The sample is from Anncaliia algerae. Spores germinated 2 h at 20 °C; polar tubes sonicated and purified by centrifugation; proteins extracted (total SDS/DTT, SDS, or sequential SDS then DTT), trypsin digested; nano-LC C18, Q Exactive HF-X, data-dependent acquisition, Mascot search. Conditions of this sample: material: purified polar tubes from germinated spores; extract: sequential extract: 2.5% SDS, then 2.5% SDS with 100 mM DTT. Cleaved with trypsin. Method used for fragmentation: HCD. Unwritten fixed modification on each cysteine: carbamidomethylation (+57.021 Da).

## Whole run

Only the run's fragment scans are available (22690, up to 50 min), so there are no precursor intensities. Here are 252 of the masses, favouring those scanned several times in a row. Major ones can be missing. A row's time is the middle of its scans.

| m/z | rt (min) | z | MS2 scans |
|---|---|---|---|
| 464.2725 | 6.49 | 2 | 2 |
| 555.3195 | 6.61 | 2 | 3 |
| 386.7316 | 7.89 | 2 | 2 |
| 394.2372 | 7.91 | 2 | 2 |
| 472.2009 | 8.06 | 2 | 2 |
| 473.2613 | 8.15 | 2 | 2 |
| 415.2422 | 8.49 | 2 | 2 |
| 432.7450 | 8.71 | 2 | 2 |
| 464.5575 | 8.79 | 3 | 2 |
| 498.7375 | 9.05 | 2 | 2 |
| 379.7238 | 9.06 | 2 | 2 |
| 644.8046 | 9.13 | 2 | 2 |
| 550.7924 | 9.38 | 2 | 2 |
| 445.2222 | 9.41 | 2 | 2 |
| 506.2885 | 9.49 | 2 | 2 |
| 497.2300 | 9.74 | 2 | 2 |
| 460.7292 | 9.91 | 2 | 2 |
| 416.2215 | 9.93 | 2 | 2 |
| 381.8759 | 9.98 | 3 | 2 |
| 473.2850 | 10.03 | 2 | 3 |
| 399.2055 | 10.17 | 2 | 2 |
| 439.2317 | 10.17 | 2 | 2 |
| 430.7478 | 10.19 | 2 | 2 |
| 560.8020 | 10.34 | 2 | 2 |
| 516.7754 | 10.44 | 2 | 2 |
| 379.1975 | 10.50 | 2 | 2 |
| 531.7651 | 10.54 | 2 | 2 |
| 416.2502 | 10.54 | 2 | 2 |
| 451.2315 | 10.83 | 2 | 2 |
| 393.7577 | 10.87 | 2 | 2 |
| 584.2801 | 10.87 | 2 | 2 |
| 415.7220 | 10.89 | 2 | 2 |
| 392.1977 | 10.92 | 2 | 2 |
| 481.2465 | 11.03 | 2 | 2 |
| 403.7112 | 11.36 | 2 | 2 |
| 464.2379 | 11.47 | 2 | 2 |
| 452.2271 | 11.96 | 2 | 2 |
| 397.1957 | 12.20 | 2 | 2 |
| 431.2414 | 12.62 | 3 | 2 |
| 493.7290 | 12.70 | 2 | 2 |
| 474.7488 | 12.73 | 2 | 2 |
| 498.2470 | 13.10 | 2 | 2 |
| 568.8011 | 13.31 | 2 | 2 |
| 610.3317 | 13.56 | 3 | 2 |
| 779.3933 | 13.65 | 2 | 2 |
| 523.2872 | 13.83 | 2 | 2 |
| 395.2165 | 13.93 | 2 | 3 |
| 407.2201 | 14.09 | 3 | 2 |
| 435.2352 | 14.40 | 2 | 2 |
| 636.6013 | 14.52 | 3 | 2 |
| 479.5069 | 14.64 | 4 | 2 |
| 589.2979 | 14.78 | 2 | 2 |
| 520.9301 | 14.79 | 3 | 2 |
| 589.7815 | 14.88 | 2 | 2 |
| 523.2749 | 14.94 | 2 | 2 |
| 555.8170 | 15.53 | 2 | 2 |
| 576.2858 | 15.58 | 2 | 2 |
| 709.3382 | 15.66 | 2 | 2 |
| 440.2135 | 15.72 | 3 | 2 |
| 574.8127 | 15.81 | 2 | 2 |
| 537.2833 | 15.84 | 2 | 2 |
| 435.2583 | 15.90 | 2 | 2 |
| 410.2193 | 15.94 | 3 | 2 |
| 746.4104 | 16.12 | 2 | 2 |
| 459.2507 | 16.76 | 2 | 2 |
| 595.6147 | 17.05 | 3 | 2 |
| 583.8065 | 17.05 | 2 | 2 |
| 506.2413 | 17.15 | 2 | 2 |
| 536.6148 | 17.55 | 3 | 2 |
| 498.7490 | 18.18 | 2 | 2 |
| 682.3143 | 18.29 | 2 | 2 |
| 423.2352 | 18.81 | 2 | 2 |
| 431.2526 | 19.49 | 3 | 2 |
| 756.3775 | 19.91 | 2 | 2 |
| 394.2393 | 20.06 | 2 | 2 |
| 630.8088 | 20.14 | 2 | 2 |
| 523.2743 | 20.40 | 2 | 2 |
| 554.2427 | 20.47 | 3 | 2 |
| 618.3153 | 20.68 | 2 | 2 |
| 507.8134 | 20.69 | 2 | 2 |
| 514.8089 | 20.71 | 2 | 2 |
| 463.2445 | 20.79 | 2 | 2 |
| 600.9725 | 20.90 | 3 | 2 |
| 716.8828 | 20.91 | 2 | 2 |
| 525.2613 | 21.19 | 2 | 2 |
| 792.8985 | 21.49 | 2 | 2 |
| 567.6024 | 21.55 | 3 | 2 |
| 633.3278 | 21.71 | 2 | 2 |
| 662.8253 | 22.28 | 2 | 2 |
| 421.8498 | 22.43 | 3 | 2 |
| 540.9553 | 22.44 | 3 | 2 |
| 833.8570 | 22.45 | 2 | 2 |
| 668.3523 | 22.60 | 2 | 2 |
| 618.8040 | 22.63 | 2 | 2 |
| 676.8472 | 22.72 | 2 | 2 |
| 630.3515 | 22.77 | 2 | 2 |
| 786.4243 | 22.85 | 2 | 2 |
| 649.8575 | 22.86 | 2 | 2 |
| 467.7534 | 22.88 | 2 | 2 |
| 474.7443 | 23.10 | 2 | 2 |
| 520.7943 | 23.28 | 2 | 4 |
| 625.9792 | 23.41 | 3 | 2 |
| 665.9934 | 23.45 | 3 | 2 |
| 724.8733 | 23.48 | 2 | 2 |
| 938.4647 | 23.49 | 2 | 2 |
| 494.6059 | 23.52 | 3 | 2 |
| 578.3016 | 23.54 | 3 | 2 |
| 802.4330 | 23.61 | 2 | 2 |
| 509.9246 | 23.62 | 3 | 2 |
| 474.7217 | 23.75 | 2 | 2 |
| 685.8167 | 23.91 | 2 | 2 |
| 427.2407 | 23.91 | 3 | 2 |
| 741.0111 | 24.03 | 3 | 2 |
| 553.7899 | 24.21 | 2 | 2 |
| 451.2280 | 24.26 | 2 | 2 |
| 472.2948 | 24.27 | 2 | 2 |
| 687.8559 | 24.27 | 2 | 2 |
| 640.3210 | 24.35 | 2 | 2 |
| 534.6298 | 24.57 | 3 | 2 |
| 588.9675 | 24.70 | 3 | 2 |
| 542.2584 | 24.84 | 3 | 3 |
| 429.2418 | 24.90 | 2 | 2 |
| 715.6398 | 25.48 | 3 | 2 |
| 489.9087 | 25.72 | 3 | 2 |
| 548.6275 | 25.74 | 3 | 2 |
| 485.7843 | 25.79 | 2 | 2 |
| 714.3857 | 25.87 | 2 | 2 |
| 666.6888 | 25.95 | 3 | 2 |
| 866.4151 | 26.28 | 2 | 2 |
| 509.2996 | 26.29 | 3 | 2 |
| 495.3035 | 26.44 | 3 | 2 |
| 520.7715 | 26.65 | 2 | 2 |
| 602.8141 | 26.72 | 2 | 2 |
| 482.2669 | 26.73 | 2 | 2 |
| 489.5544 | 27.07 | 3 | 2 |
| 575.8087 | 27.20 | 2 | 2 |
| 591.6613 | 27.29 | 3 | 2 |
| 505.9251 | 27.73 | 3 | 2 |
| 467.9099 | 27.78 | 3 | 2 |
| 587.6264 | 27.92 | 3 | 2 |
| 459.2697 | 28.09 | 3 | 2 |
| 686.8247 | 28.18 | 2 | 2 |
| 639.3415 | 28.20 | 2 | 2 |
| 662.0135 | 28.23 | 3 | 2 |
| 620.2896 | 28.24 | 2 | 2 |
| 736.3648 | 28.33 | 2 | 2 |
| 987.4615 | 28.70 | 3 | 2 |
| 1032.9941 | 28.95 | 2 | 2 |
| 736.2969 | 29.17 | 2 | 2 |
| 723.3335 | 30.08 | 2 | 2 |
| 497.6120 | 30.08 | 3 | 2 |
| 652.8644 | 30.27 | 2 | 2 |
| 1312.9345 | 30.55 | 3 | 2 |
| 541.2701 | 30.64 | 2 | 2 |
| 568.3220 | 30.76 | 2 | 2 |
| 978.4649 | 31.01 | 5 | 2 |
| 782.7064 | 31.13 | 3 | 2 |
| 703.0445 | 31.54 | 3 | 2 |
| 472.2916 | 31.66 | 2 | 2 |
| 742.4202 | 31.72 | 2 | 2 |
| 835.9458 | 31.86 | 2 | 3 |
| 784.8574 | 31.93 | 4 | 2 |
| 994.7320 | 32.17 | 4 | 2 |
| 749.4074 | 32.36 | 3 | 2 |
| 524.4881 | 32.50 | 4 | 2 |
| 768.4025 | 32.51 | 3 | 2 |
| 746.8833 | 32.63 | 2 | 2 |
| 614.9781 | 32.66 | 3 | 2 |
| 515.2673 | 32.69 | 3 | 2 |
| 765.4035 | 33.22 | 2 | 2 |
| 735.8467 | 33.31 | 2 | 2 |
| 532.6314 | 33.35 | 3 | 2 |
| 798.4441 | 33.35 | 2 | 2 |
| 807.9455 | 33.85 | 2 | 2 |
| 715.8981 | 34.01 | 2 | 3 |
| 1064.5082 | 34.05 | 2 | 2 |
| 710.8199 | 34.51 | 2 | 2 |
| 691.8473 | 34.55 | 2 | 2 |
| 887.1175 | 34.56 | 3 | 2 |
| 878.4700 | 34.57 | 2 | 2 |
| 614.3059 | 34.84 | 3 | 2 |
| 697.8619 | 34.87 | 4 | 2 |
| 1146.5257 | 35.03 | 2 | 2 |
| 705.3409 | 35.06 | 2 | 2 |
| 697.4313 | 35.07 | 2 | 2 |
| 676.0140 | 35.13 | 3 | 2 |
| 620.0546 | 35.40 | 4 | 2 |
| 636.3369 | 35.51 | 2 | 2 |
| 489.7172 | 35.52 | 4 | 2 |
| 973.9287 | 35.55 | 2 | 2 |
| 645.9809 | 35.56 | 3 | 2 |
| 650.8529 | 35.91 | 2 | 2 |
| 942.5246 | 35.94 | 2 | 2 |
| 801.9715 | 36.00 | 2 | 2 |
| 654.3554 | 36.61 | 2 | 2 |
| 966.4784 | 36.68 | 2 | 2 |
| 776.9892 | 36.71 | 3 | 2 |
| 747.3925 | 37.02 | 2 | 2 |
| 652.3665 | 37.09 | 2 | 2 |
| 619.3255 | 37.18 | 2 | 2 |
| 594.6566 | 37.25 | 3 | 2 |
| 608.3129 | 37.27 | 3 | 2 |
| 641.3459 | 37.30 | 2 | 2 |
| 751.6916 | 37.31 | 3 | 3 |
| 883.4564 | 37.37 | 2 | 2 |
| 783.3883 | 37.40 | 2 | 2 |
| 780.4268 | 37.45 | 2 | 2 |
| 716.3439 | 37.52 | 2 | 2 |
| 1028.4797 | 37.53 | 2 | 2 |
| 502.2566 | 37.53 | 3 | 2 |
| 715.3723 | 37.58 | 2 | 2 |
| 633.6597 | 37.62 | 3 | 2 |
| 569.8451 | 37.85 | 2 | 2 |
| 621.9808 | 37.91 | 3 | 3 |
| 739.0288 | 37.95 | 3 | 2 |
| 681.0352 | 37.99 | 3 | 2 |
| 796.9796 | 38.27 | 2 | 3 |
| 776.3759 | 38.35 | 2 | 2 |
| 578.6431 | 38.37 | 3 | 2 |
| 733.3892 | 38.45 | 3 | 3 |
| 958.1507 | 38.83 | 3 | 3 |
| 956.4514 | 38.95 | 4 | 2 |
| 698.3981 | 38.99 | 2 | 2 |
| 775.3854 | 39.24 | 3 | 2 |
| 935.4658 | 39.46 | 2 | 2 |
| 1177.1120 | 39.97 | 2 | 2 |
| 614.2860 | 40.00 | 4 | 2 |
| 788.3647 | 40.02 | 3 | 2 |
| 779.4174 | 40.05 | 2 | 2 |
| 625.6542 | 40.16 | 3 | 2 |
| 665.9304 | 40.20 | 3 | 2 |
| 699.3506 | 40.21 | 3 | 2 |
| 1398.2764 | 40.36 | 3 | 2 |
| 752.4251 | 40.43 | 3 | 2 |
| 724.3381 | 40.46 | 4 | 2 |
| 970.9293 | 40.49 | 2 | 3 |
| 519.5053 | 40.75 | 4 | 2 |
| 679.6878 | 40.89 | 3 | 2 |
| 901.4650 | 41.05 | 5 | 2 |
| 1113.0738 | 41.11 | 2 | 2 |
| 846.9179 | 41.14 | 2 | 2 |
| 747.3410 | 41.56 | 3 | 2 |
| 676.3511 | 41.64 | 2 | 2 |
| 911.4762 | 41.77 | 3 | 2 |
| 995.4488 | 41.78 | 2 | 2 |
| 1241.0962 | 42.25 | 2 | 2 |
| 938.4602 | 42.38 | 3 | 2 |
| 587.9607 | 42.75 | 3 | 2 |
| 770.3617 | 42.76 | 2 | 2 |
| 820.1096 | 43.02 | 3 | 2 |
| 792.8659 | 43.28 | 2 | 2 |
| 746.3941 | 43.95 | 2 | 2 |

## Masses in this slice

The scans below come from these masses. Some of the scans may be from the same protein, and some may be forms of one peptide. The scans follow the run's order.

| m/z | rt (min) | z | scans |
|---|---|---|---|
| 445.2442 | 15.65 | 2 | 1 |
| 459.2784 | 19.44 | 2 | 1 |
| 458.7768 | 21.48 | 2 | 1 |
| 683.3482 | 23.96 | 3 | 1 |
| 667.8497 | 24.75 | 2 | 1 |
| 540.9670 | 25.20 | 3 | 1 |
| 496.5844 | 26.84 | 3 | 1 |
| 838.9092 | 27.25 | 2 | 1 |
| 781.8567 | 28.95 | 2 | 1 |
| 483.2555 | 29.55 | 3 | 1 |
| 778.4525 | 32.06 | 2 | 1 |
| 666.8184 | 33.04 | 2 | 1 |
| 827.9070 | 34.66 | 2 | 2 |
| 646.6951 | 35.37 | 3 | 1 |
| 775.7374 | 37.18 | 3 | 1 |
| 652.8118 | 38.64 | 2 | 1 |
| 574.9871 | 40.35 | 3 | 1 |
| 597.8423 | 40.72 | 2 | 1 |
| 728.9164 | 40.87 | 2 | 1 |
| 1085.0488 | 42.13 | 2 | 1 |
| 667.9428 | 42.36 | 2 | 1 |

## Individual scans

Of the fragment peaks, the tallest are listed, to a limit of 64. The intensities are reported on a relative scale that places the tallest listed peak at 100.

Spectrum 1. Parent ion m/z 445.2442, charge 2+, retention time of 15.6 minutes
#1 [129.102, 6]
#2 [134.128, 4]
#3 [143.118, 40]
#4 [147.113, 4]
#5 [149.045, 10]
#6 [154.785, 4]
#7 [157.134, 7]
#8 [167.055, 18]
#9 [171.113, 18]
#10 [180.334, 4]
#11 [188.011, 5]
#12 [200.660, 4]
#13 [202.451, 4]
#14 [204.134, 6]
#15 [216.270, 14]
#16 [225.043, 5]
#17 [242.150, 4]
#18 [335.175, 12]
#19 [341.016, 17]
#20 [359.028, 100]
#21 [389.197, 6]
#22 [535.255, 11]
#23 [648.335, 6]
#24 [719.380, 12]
Ranking:
- AVAIAEMGK | firm, 99%
Source protein: T-complex protein 1, zeta subunit (H312_01497, A0A059F1E3)
Matched peaks: 129.102 -> y1-H2O, 143.118 -> a2, 147.113 -> y1, 171.113 -> b2, 204.134 -> y2, 242.150 -> b3, 335.175 -> y3, 535.255 -> y5, 648.335 -> y6, 719.380 -> y7

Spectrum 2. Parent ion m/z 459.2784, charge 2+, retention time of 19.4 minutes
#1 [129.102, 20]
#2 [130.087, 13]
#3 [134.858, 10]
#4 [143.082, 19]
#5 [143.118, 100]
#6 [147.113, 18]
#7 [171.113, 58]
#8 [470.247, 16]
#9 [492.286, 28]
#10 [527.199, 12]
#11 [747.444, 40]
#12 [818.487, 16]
Ranking:
- VAAAITMIK | firm, 99%
Source protein: 40S ribosomal protein S18 (H312_02434, A0A059EZM4)
Matched peaks: 129.102 -> y1-H2O, 130.087 -> y1-NH3, 143.082 -> AA internal, 143.118 -> a2, 147.113 -> y1, 171.113 -> b2, 492.286 -> y4, 747.444 -> y7, 818.487 -> y8

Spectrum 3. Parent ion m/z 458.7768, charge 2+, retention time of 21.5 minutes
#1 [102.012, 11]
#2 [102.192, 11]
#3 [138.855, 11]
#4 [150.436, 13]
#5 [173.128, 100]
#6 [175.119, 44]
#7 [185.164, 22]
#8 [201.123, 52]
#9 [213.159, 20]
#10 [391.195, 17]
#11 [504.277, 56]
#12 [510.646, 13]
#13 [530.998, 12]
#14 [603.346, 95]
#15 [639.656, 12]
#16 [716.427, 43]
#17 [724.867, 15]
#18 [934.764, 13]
Ranking:
- SLIVISER | firm, 99%
Source protein: T-complex protein 1, zeta subunit (H312_01497, A0A059F1E3)
Matched peaks: 173.128 -> a2, 175.119 -> y1, 185.164 -> IV-CO internal, 201.123 -> b2, 213.159 -> IV internal, 391.195 -> y3, 504.277 -> y4, 603.346 -> y5, 716.427 -> y6

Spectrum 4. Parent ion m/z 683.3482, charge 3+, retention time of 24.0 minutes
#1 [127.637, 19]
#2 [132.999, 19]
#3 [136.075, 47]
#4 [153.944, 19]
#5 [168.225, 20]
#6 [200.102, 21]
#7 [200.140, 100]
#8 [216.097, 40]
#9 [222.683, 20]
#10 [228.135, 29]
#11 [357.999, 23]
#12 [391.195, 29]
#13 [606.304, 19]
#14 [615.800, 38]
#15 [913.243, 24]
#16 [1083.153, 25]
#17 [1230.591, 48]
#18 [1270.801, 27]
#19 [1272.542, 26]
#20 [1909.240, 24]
Ranking:
- NLYVTNIPGDATEEDIRK | tentative, 60%
Source protein: RRM domain-containing protein (H312_00469, A0A059F5C9), if the peptide is right
Matched peaks: 136.075 -> immonium Y, 200.140 -> a2, 216.097 -> TN internal, 228.135 -> b2, 391.195 -> b3, 615.800 -> y11 2+, 1230.591 -> y11

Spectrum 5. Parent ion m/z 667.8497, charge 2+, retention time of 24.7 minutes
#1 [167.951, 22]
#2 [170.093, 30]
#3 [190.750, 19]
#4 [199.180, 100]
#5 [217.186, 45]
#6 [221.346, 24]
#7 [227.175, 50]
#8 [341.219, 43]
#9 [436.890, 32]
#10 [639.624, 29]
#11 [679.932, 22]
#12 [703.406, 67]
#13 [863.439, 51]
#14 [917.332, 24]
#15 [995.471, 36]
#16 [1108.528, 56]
Ranking:
- LINMCGGTIISR | good, 90%
Source protein: T-complex protein 1, zeta subunit (H312_01497, A0A059F1E3)
Matched peaks: 199.180 -> a2, 227.175 -> b2, 341.219 -> b3, 703.406 -> y7, 863.439 -> y8, 1108.528 -> y10

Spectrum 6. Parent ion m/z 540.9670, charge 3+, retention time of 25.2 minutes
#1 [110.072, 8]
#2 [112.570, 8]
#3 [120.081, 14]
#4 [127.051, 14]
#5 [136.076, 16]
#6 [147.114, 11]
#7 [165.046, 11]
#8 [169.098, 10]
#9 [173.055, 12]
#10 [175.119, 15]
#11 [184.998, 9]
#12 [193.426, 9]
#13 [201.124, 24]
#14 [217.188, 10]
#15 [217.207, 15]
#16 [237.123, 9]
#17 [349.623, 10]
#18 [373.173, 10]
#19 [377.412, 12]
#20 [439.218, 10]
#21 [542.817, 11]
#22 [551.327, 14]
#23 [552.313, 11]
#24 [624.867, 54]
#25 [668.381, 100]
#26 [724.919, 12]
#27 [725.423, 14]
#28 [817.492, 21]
Ranking:
- GDLSFQRPIVVYAR | good, 90%
Source protein: Large ribosomal subunit protein uL15/eL18 domain-containing protein (H312_02214, A0A059EZA4)
Matched peaks: 120.081 -> immonium F, 136.076 -> immonium Y, 173.055 -> b2, 175.119 -> y1, 201.124 -> LS internal, 373.173 -> b4, 542.817 -> y9-NH3 2+, 551.327 -> y9 2+, 624.867 -> y10 2+, 668.381 -> y11 2+, 724.919 -> y12 2+, 725.423 -> y12 2+ 13C, 817.492 -> y7

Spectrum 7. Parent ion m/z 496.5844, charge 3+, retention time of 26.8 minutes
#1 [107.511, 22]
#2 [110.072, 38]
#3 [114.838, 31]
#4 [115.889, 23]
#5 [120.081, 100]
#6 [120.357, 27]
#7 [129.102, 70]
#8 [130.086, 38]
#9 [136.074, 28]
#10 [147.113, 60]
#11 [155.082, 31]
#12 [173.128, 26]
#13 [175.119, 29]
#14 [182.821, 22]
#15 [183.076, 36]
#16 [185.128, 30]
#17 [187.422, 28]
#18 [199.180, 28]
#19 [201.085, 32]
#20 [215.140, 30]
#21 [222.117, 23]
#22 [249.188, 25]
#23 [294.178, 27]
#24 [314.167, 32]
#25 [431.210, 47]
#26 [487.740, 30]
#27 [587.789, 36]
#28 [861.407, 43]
Ranking:
- EAIAELHDSDLFK | good, 90%
Source protein: RRM domain-containing protein (H312_00469, A0A059F5C9)
Matched peaks: 110.072 -> immonium H, 120.081 -> immonium F, 129.102 -> y1-H2O, 130.086 -> y1-NH3, 147.113 -> y1, 183.076 -> b2-H2O, 185.128 -> AI internal, 201.085 -> b2, 294.178 -> y2, 314.167 -> b3, 431.210 -> y7 2+, 587.789 -> y10 2+, 861.407 -> y7

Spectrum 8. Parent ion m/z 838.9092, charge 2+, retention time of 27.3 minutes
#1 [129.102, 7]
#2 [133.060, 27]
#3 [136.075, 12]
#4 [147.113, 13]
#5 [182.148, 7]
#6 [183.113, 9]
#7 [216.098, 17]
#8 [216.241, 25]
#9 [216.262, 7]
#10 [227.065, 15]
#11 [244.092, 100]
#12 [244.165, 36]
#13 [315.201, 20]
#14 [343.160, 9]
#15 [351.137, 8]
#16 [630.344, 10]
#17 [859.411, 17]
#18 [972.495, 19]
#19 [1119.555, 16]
Ranking:
- DQVNTFINDESVAPK | firm, 99%
Source protein: Large ribosomal subunit protein uL15/eL18 domain-containing protein (H312_02214, A0A059EZA4)
Matched peaks: 129.102 -> y1-H2O, 147.113 -> y1, 216.098 -> a2, 227.065 -> b2-NH3, 244.092 -> b2, 244.165 -> y2, 315.201 -> y3, 343.160 -> b3, 630.344 -> y6, 859.411 -> y8, 972.495 -> y9, 1119.555 -> y10

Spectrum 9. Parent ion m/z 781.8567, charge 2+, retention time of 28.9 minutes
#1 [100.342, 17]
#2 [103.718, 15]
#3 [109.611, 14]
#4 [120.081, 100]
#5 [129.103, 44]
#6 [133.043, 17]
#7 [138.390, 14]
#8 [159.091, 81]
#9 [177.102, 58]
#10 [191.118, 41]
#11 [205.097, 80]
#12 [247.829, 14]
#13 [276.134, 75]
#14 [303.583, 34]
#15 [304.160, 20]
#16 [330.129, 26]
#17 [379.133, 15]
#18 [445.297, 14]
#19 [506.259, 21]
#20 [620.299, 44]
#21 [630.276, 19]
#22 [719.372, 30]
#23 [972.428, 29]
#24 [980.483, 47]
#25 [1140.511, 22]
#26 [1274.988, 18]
Ranking:
- GFAFCNFVNSNSAK | firm, 99%
Source protein: RRM domain-containing protein (H312_00469, A0A059F5C9)
Matched peaks: 120.081 -> immonium F, 129.103 -> y1-H2O, 133.043 -> immonium C(cam), 177.102 -> a2, 205.097 -> b2, 276.134 -> b3, 506.259 -> y5, 620.299 -> y6, 719.372 -> y7, 980.483 -> y9, 1140.511 -> y10

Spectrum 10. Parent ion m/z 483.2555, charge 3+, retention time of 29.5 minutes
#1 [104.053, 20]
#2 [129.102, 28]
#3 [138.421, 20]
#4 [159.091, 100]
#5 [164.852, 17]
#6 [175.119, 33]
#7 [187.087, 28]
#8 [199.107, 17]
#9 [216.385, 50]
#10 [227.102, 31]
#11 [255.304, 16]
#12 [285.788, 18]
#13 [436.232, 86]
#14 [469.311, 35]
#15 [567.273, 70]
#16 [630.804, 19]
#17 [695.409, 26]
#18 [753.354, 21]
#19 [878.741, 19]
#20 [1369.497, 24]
Ranking:
- KLNIPEWMFNR | firm, 99%
Source protein: 40S ribosomal protein S18 (H312_02434, A0A059EZM4)
Matched peaks: 104.053 -> immonium M, 159.091 -> immonium W, 175.119 -> y1, 199.107 -> PE-CO internal, 227.102 -> PE internal, 436.232 -> y3, 469.311 -> b4, 567.273 -> y4, 695.409 -> b6, 753.354 -> y5

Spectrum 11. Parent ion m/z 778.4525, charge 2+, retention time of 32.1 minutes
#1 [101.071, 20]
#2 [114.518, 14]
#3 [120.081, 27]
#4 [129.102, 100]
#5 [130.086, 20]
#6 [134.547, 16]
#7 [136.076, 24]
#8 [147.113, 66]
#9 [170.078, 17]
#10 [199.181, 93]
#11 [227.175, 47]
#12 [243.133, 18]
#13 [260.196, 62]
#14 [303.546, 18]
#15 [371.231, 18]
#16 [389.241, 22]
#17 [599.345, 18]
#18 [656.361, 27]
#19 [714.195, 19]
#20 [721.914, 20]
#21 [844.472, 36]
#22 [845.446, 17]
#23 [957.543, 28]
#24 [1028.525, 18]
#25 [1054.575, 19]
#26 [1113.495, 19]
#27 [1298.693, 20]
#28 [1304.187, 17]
Ranking:
- LLEDKINEVIELK | firm, 99%
Source protein: Alanine--tRNA ligase (H312_02481, A0A059EZG4)
Matched peaks: 129.102 -> y1-H2O, 130.086 -> y1-NH3, 147.113 -> y1, 199.181 -> a2, 227.175 -> b2, 243.133 -> LE internal, 260.196 -> y2, 371.231 -> y3-H2O, 389.241 -> y3, 599.345 -> b5, 656.361 -> y11-H2O 2+, 721.914 -> y12 2+, 844.472 -> y7, 957.543 -> y8, 1054.575 -> b9

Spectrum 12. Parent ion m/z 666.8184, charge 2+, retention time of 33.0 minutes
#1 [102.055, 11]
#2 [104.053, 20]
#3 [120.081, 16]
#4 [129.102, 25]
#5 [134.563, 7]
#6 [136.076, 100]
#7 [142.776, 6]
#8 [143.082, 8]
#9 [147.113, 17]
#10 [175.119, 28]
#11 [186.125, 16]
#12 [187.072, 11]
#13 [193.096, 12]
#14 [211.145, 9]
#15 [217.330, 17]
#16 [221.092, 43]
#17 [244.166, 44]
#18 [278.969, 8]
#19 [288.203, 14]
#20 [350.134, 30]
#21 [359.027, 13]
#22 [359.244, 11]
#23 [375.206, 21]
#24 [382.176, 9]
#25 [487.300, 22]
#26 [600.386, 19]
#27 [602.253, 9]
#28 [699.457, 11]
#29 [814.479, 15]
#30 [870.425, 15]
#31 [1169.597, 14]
Ranking:
- YGEINSFFMPK | firm, 99%
Source protein: RRM domain-containing protein (H312_00469, A0A059F5C9)
Matched peaks: 102.055 -> immonium E, 104.053 -> immonium M, 120.081 -> immonium F, 129.102 -> y1-H2O, 136.076 -> immonium Y, 147.113 -> y1, 187.072 -> GE internal, 193.096 -> a2, 221.092 -> b2, 244.166 -> y2, 350.134 -> b3, 375.206 -> y3, 382.176 -> SFF internal, 870.425 -> y7

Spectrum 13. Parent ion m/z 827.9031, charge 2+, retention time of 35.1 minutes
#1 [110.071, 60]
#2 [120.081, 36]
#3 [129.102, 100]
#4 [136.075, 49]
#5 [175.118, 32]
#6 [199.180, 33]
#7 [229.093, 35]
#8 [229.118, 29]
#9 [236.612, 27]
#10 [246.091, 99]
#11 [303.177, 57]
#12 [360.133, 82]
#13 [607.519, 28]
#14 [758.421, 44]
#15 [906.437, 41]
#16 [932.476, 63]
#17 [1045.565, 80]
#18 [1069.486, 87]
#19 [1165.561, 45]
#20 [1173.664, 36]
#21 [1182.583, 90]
Ranking:
- MNNILYNNIFDAGR | firm, 99%
Source protein: peptidyl-tRNA hydrolase (H312_00942, A0A059F2Y6)
Matched peaks: 120.081 -> immonium F, 136.075 -> immonium Y, 175.118 -> y1, 229.093 -> NN internal, 246.091 -> b2, 303.177 -> y3, 360.133 -> b3, 906.437 -> y8, 1069.486 -> y9, 1165.561 -> y10-NH3, 1182.583 -> y10

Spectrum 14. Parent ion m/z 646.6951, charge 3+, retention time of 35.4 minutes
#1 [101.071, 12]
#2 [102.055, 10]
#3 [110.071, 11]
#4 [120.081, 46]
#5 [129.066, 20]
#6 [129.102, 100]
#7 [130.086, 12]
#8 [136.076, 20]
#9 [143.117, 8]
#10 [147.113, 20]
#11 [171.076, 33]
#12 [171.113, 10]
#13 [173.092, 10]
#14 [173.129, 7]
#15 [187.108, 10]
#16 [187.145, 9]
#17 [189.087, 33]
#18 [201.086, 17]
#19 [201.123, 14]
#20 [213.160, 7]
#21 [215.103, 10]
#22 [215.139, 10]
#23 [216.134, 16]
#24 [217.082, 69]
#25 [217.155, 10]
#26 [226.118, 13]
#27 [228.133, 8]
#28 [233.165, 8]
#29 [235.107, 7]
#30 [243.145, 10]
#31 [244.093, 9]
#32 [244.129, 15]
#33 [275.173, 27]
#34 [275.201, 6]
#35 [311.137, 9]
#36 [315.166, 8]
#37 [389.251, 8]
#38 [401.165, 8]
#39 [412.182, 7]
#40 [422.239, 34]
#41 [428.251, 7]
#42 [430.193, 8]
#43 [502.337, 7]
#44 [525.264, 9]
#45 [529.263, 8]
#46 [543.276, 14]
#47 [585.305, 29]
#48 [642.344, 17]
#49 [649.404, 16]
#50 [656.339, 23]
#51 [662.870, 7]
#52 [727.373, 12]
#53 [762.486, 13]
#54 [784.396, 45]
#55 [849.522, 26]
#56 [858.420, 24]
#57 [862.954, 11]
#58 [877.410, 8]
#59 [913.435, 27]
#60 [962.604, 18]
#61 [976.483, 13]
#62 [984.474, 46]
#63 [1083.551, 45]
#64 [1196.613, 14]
Ranking:
- SKAEFADQVLSLFINKK | firm, 99%
Source protein: RRM domain-containing protein (H312_00469, A0A059F5C9)
Matched peaks: 101.071 -> immonium Q, 102.055 -> immonium E, 120.081 -> immonium F, 129.102 -> y1-H2O, 130.086 -> y1-NH3, 147.113 -> y1, 216.134 -> b2, 389.251 -> y3, 502.337 -> y4, 649.404 -> y5, 762.486 -> y6, 849.522 -> y7, 877.410 -> b8, 962.604 -> y8, 976.483 -> b9
Looks chimeric with: TDVDADKIVAEGAAYFGAK [z=3] - 217.082 -> b2, 275.173 -> y3, 422.239 -> y4, 585.305 -> y5, 656.339 -> y6, 727.373 -> y7, 784.396 -> y8, 858.420 -> b8, 984.474 -> y10, 1083.551 -> y11

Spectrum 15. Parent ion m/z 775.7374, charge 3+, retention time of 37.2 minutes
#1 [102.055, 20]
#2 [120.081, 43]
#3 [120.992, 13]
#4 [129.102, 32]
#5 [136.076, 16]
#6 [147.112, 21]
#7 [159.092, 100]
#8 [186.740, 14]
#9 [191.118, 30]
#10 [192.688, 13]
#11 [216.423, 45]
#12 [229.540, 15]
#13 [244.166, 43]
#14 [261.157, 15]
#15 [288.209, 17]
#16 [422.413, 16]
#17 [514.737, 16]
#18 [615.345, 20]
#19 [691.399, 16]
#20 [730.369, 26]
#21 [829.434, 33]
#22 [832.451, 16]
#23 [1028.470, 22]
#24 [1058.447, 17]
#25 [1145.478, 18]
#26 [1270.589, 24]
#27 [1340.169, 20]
Ranking:
- RAGELNEEELEILVDGISNPK | good, 90%
Source protein: 40S ribosomal protein S18 (H312_02434, A0A059EZM4)
Matched peaks: 102.055 -> immonium E, 129.102 -> y1-H2O, 147.112 -> y1, 244.166 -> y2, 514.737 -> b9 2+, 615.345 -> y6, 730.369 -> y7, 829.434 -> y8, 1028.470 -> b9, 1270.589 -> b11

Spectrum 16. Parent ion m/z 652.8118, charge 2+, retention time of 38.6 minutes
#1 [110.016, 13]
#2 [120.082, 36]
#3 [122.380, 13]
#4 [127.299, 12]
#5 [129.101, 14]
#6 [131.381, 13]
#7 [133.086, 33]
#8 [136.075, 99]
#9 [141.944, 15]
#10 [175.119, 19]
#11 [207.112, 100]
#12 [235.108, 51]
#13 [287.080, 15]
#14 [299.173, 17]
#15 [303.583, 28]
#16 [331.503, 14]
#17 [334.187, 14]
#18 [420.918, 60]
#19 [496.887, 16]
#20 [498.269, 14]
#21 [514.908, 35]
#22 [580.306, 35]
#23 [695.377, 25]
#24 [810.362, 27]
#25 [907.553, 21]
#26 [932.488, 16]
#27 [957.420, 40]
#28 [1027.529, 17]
Ranking:
- SFLFDDYLER | firm, 99%
Source protein: Muskelin N-terminal domain-containing protein (H312_02725, A0A059EY79)
Matched peaks: 120.082 -> immonium F, 136.075 -> immonium Y, 175.119 -> y1, 207.112 -> a2, 235.108 -> b2, 580.306 -> y4, 810.362 -> y6, 957.420 -> y7

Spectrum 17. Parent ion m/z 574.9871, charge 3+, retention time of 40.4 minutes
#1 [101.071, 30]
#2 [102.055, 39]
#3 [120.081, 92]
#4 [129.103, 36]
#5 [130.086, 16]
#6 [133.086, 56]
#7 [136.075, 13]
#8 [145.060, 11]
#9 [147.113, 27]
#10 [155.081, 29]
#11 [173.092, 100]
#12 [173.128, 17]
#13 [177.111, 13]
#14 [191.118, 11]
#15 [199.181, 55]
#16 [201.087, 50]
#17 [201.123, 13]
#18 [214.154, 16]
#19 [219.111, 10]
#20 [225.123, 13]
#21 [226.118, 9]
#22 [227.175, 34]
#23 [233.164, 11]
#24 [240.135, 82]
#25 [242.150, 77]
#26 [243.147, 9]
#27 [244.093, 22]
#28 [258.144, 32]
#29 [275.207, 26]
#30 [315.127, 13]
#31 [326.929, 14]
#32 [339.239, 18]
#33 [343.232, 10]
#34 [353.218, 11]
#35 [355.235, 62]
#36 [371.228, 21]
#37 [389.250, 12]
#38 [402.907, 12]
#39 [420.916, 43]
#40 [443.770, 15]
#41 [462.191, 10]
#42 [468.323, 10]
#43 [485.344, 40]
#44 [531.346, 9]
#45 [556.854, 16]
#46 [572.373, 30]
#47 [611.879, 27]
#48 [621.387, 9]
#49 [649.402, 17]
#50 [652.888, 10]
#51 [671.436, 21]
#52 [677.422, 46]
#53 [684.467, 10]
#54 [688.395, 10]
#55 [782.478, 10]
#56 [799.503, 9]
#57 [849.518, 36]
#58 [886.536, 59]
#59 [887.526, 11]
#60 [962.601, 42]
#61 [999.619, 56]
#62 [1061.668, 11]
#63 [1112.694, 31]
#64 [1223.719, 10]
Relative to scan 14, this peptide measures about 215.12 Da lighter. Recurring here: scan 14's y1, y3, y5, y7 and y8.
Ranking:
- AEFADQVLSLFINKK | firm, 99%
Source protein: RRM domain-containing protein (H312_00469, A0A059F5C9)
Matched peaks: 101.071 -> immonium Q, 102.055 -> immonium E, 120.081 -> immonium F, 129.103 -> y1-H2O, 130.086 -> y1-NH3, 147.113 -> y1, 173.092 -> a2, 201.087 -> b2, 275.207 -> y2, 315.127 -> ADQ internal, 389.250 -> y3, 649.402 -> y5, 652.888 -> y11 2+, 688.395 -> y12 2+, 849.518 -> y7, 962.601 -> y8, 1061.668 -> y9

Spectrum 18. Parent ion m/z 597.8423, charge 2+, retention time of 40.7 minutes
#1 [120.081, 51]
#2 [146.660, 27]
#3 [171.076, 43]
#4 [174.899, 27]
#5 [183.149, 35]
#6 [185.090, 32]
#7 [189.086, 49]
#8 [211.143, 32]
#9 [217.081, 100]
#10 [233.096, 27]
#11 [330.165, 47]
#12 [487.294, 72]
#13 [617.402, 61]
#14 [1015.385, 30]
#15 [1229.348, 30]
Ranking:
- TDLFTPLFLK | good, 90%
Source protein: Alanine--tRNA ligase (H312_02481, A0A059EZG4)
Matched peaks: 120.081 -> immonium F, 183.149 -> PL-CO internal, 189.086 -> a2, 211.143 -> PL internal, 217.081 -> b2, 330.165 -> b3, 617.402 -> y5

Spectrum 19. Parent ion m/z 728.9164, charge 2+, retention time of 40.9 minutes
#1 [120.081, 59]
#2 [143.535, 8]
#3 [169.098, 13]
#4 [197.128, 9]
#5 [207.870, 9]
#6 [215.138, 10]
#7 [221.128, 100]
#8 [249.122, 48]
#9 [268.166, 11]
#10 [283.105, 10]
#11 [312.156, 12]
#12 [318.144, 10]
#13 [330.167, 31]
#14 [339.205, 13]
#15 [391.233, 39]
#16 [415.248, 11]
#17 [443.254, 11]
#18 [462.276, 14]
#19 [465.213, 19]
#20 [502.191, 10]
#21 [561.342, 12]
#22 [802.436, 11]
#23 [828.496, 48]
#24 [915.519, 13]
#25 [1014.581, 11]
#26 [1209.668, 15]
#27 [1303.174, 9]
Ranking:
- LTDIVIDALENIK | good, 90%
Source protein: T-complex protein 1, zeta subunit (H312_01497, A0A059F1E3)
Matched peaks: 197.128 -> b2-H2O, 215.138 -> b2, 312.156 -> b3-H2O, 330.167 -> b3, 443.254 -> b4, 802.436 -> y7, 915.519 -> y8, 1014.581 -> y9

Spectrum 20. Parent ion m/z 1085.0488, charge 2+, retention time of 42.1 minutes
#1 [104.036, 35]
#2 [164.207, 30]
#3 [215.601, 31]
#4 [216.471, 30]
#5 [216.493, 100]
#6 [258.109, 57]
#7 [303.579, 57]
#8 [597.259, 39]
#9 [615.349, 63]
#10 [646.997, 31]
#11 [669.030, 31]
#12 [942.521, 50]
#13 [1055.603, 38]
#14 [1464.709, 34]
Ranking:
- AGELNEEELEILVDGISNPK | tentative, 60%
Source protein: 40S ribosomal protein S18 (H312_02434, A0A059EZM4), if the peptide is right
Matched peaks: 258.109 -> b3, 597.259 -> b6-NH3, 615.349 -> y6, 942.521 -> y9, 1055.603 -> y10

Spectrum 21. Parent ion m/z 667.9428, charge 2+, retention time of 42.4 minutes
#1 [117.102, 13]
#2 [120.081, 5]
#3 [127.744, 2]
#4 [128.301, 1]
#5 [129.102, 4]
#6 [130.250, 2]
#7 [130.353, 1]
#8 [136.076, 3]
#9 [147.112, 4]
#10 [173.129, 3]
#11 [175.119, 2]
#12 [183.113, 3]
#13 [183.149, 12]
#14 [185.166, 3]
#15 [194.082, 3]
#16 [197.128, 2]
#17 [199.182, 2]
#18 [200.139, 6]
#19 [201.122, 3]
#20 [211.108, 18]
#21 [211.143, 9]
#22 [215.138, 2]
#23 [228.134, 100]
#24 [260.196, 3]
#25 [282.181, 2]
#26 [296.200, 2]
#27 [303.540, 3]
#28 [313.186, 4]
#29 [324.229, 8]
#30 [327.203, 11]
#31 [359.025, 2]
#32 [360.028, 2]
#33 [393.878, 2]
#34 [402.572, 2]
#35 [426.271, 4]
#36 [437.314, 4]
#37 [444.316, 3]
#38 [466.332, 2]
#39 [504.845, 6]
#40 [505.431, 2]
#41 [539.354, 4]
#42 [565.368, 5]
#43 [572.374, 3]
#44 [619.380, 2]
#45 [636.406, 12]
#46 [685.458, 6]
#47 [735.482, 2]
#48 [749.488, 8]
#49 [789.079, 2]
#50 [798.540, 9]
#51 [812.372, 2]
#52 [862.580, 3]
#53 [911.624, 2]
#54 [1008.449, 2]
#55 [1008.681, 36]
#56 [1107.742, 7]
Ranking:
- VQVPIILQALLK | firm, 99%
Source protein: Uncharacterized protein (H312_01050, A0A059F2H7)
Matched peaks: 129.102 -> y1-H2O, 147.112 -> y1, 183.149 -> PI-CO internal, 197.128 -> VP internal, 200.139 -> a2, 211.108 -> b2-NH3, 211.143 -> PI internal, 228.134 -> b2, 260.196 -> y2, 313.186 -> LQA internal, 324.229 -> PII internal, 327.203 -> b3, 426.271 -> ILQA internal, 437.314 -> PIIL internal, 444.316 -> y4, 504.845 -> y9 2+, 565.368 -> PIILQ internal, 572.374 -> y5, 636.406 -> PIILQA internal, 685.458 -> y6, 798.540 -> y7, 911.624 -> y8, 1008.681 -> y9, 1107.742 -> y10

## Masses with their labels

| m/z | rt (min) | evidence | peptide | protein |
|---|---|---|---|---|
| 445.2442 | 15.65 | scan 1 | AVAIAEMGK | T-complex protein 1, zeta subunit (A0A059F1E3) |
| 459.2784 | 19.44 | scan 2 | VAAAITMIK | 40S ribosomal protein S18 (A0A059EZM4) |
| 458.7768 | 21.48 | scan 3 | SLIVISER | T-complex protein 1, zeta subunit (A0A059F1E3) |
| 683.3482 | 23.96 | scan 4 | NLYVTNIPGDATEEDIRK (uncertain) | RRM domain-containing protein (A0A059F5C9), if the peptide is right |
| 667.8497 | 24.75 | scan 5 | LINMCGGTIISR | T-complex protein 1, zeta subunit (A0A059F1E3) |
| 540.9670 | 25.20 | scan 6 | GDLSFQRPIVVYAR | Large ribosomal subunit protein uL15/eL18 domain-containing protein (A0A059EZA4) |
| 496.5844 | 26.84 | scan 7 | EAIAELHDSDLFK | RRM domain-containing protein (A0A059F5C9) |
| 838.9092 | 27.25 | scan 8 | DQVNTFINDESVAPK | Large ribosomal subunit protein uL15/eL18 domain-containing protein (A0A059EZA4) |
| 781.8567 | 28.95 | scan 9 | GFAFCNFVNSNSAK | RRM domain-containing protein (A0A059F5C9) |
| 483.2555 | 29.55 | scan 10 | KLNIPEWMFNR | 40S ribosomal protein S18 (A0A059EZM4) |
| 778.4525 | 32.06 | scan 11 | LLEDKINEVIELK | Alanine--tRNA ligase (A0A059EZG4) |
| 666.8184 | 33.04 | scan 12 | YGEINSFFMPK | RRM domain-containing protein (A0A059F5C9) |
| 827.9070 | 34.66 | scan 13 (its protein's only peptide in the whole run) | MNNILYNNIFDAGR | peptidyl-tRNA hydrolase (A0A059F2Y6) (rests on one peptide) |
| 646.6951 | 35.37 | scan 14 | SKAEFADQVLSLFINKK | RRM domain-containing protein (A0A059F5C9) |
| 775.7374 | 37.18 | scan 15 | RAGELNEEELEILVDGISNPK | 40S ribosomal protein S18 (A0A059EZM4) |
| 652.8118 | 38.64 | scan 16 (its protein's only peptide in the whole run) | SFLFDDYLER | Muskelin N-terminal domain-containing protein (A0A059EY79) (rests on one peptide) |
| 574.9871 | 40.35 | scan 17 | AEFADQVLSLFINKK | RRM domain-containing protein (A0A059F5C9) |
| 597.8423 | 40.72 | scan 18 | TDLFTPLFLK | Alanine--tRNA ligase (A0A059EZG4) |
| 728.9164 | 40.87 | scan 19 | LTDIVIDALENIK | T-complex protein 1, zeta subunit (A0A059F1E3) |
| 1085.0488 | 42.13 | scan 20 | AGELNEEELEILVDGISNPK (uncertain) | 40S ribosomal protein S18 (A0A059EZM4), if the peptide is right |
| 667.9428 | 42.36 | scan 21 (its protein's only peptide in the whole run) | VQVPIILQALLK | Uncharacterized protein (A0A059F2H7) (rests on one peptide) |

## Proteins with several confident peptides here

- Scans 1, 3, 5 and 19: 4 peptides of T-complex protein 1, zeta subunit (H312_01497, A0A059F1E3). These scans cover residues 162-174, 262-270, 278-285 and 314-325 of its 505 residues.
- Scans 2, 10 and 15: 3 peptides of 40S ribosomal protein S18 (H312_02434, A0A059EZM4). These scans cover residues 33-41 and 62-93 of its 159 residues. Scan 20 may belong here too.
- Scans 6 and 8: 2 peptides of Large ribosomal subunit protein uL15/eL18 domain-containing protein (H312_02214, A0A059EZA4). These scans cover residues 85-99 and 114-127 of its 148 residues.
- Scans 7, 9, 12, 14 and 17: 5 peptides of RRM domain-containing protein (H312_00469, A0A059F5C9). These scans cover residues 212-222, 230-256 and 438-454 of its 485 residues. Scan 4 may belong here too.
- Scans 11 and 18: 2 peptides of Alanine--tRNA ligase (H312_02481, A0A059EZG4). These scans cover residues 254-263 and 603-615 of its 847 residues.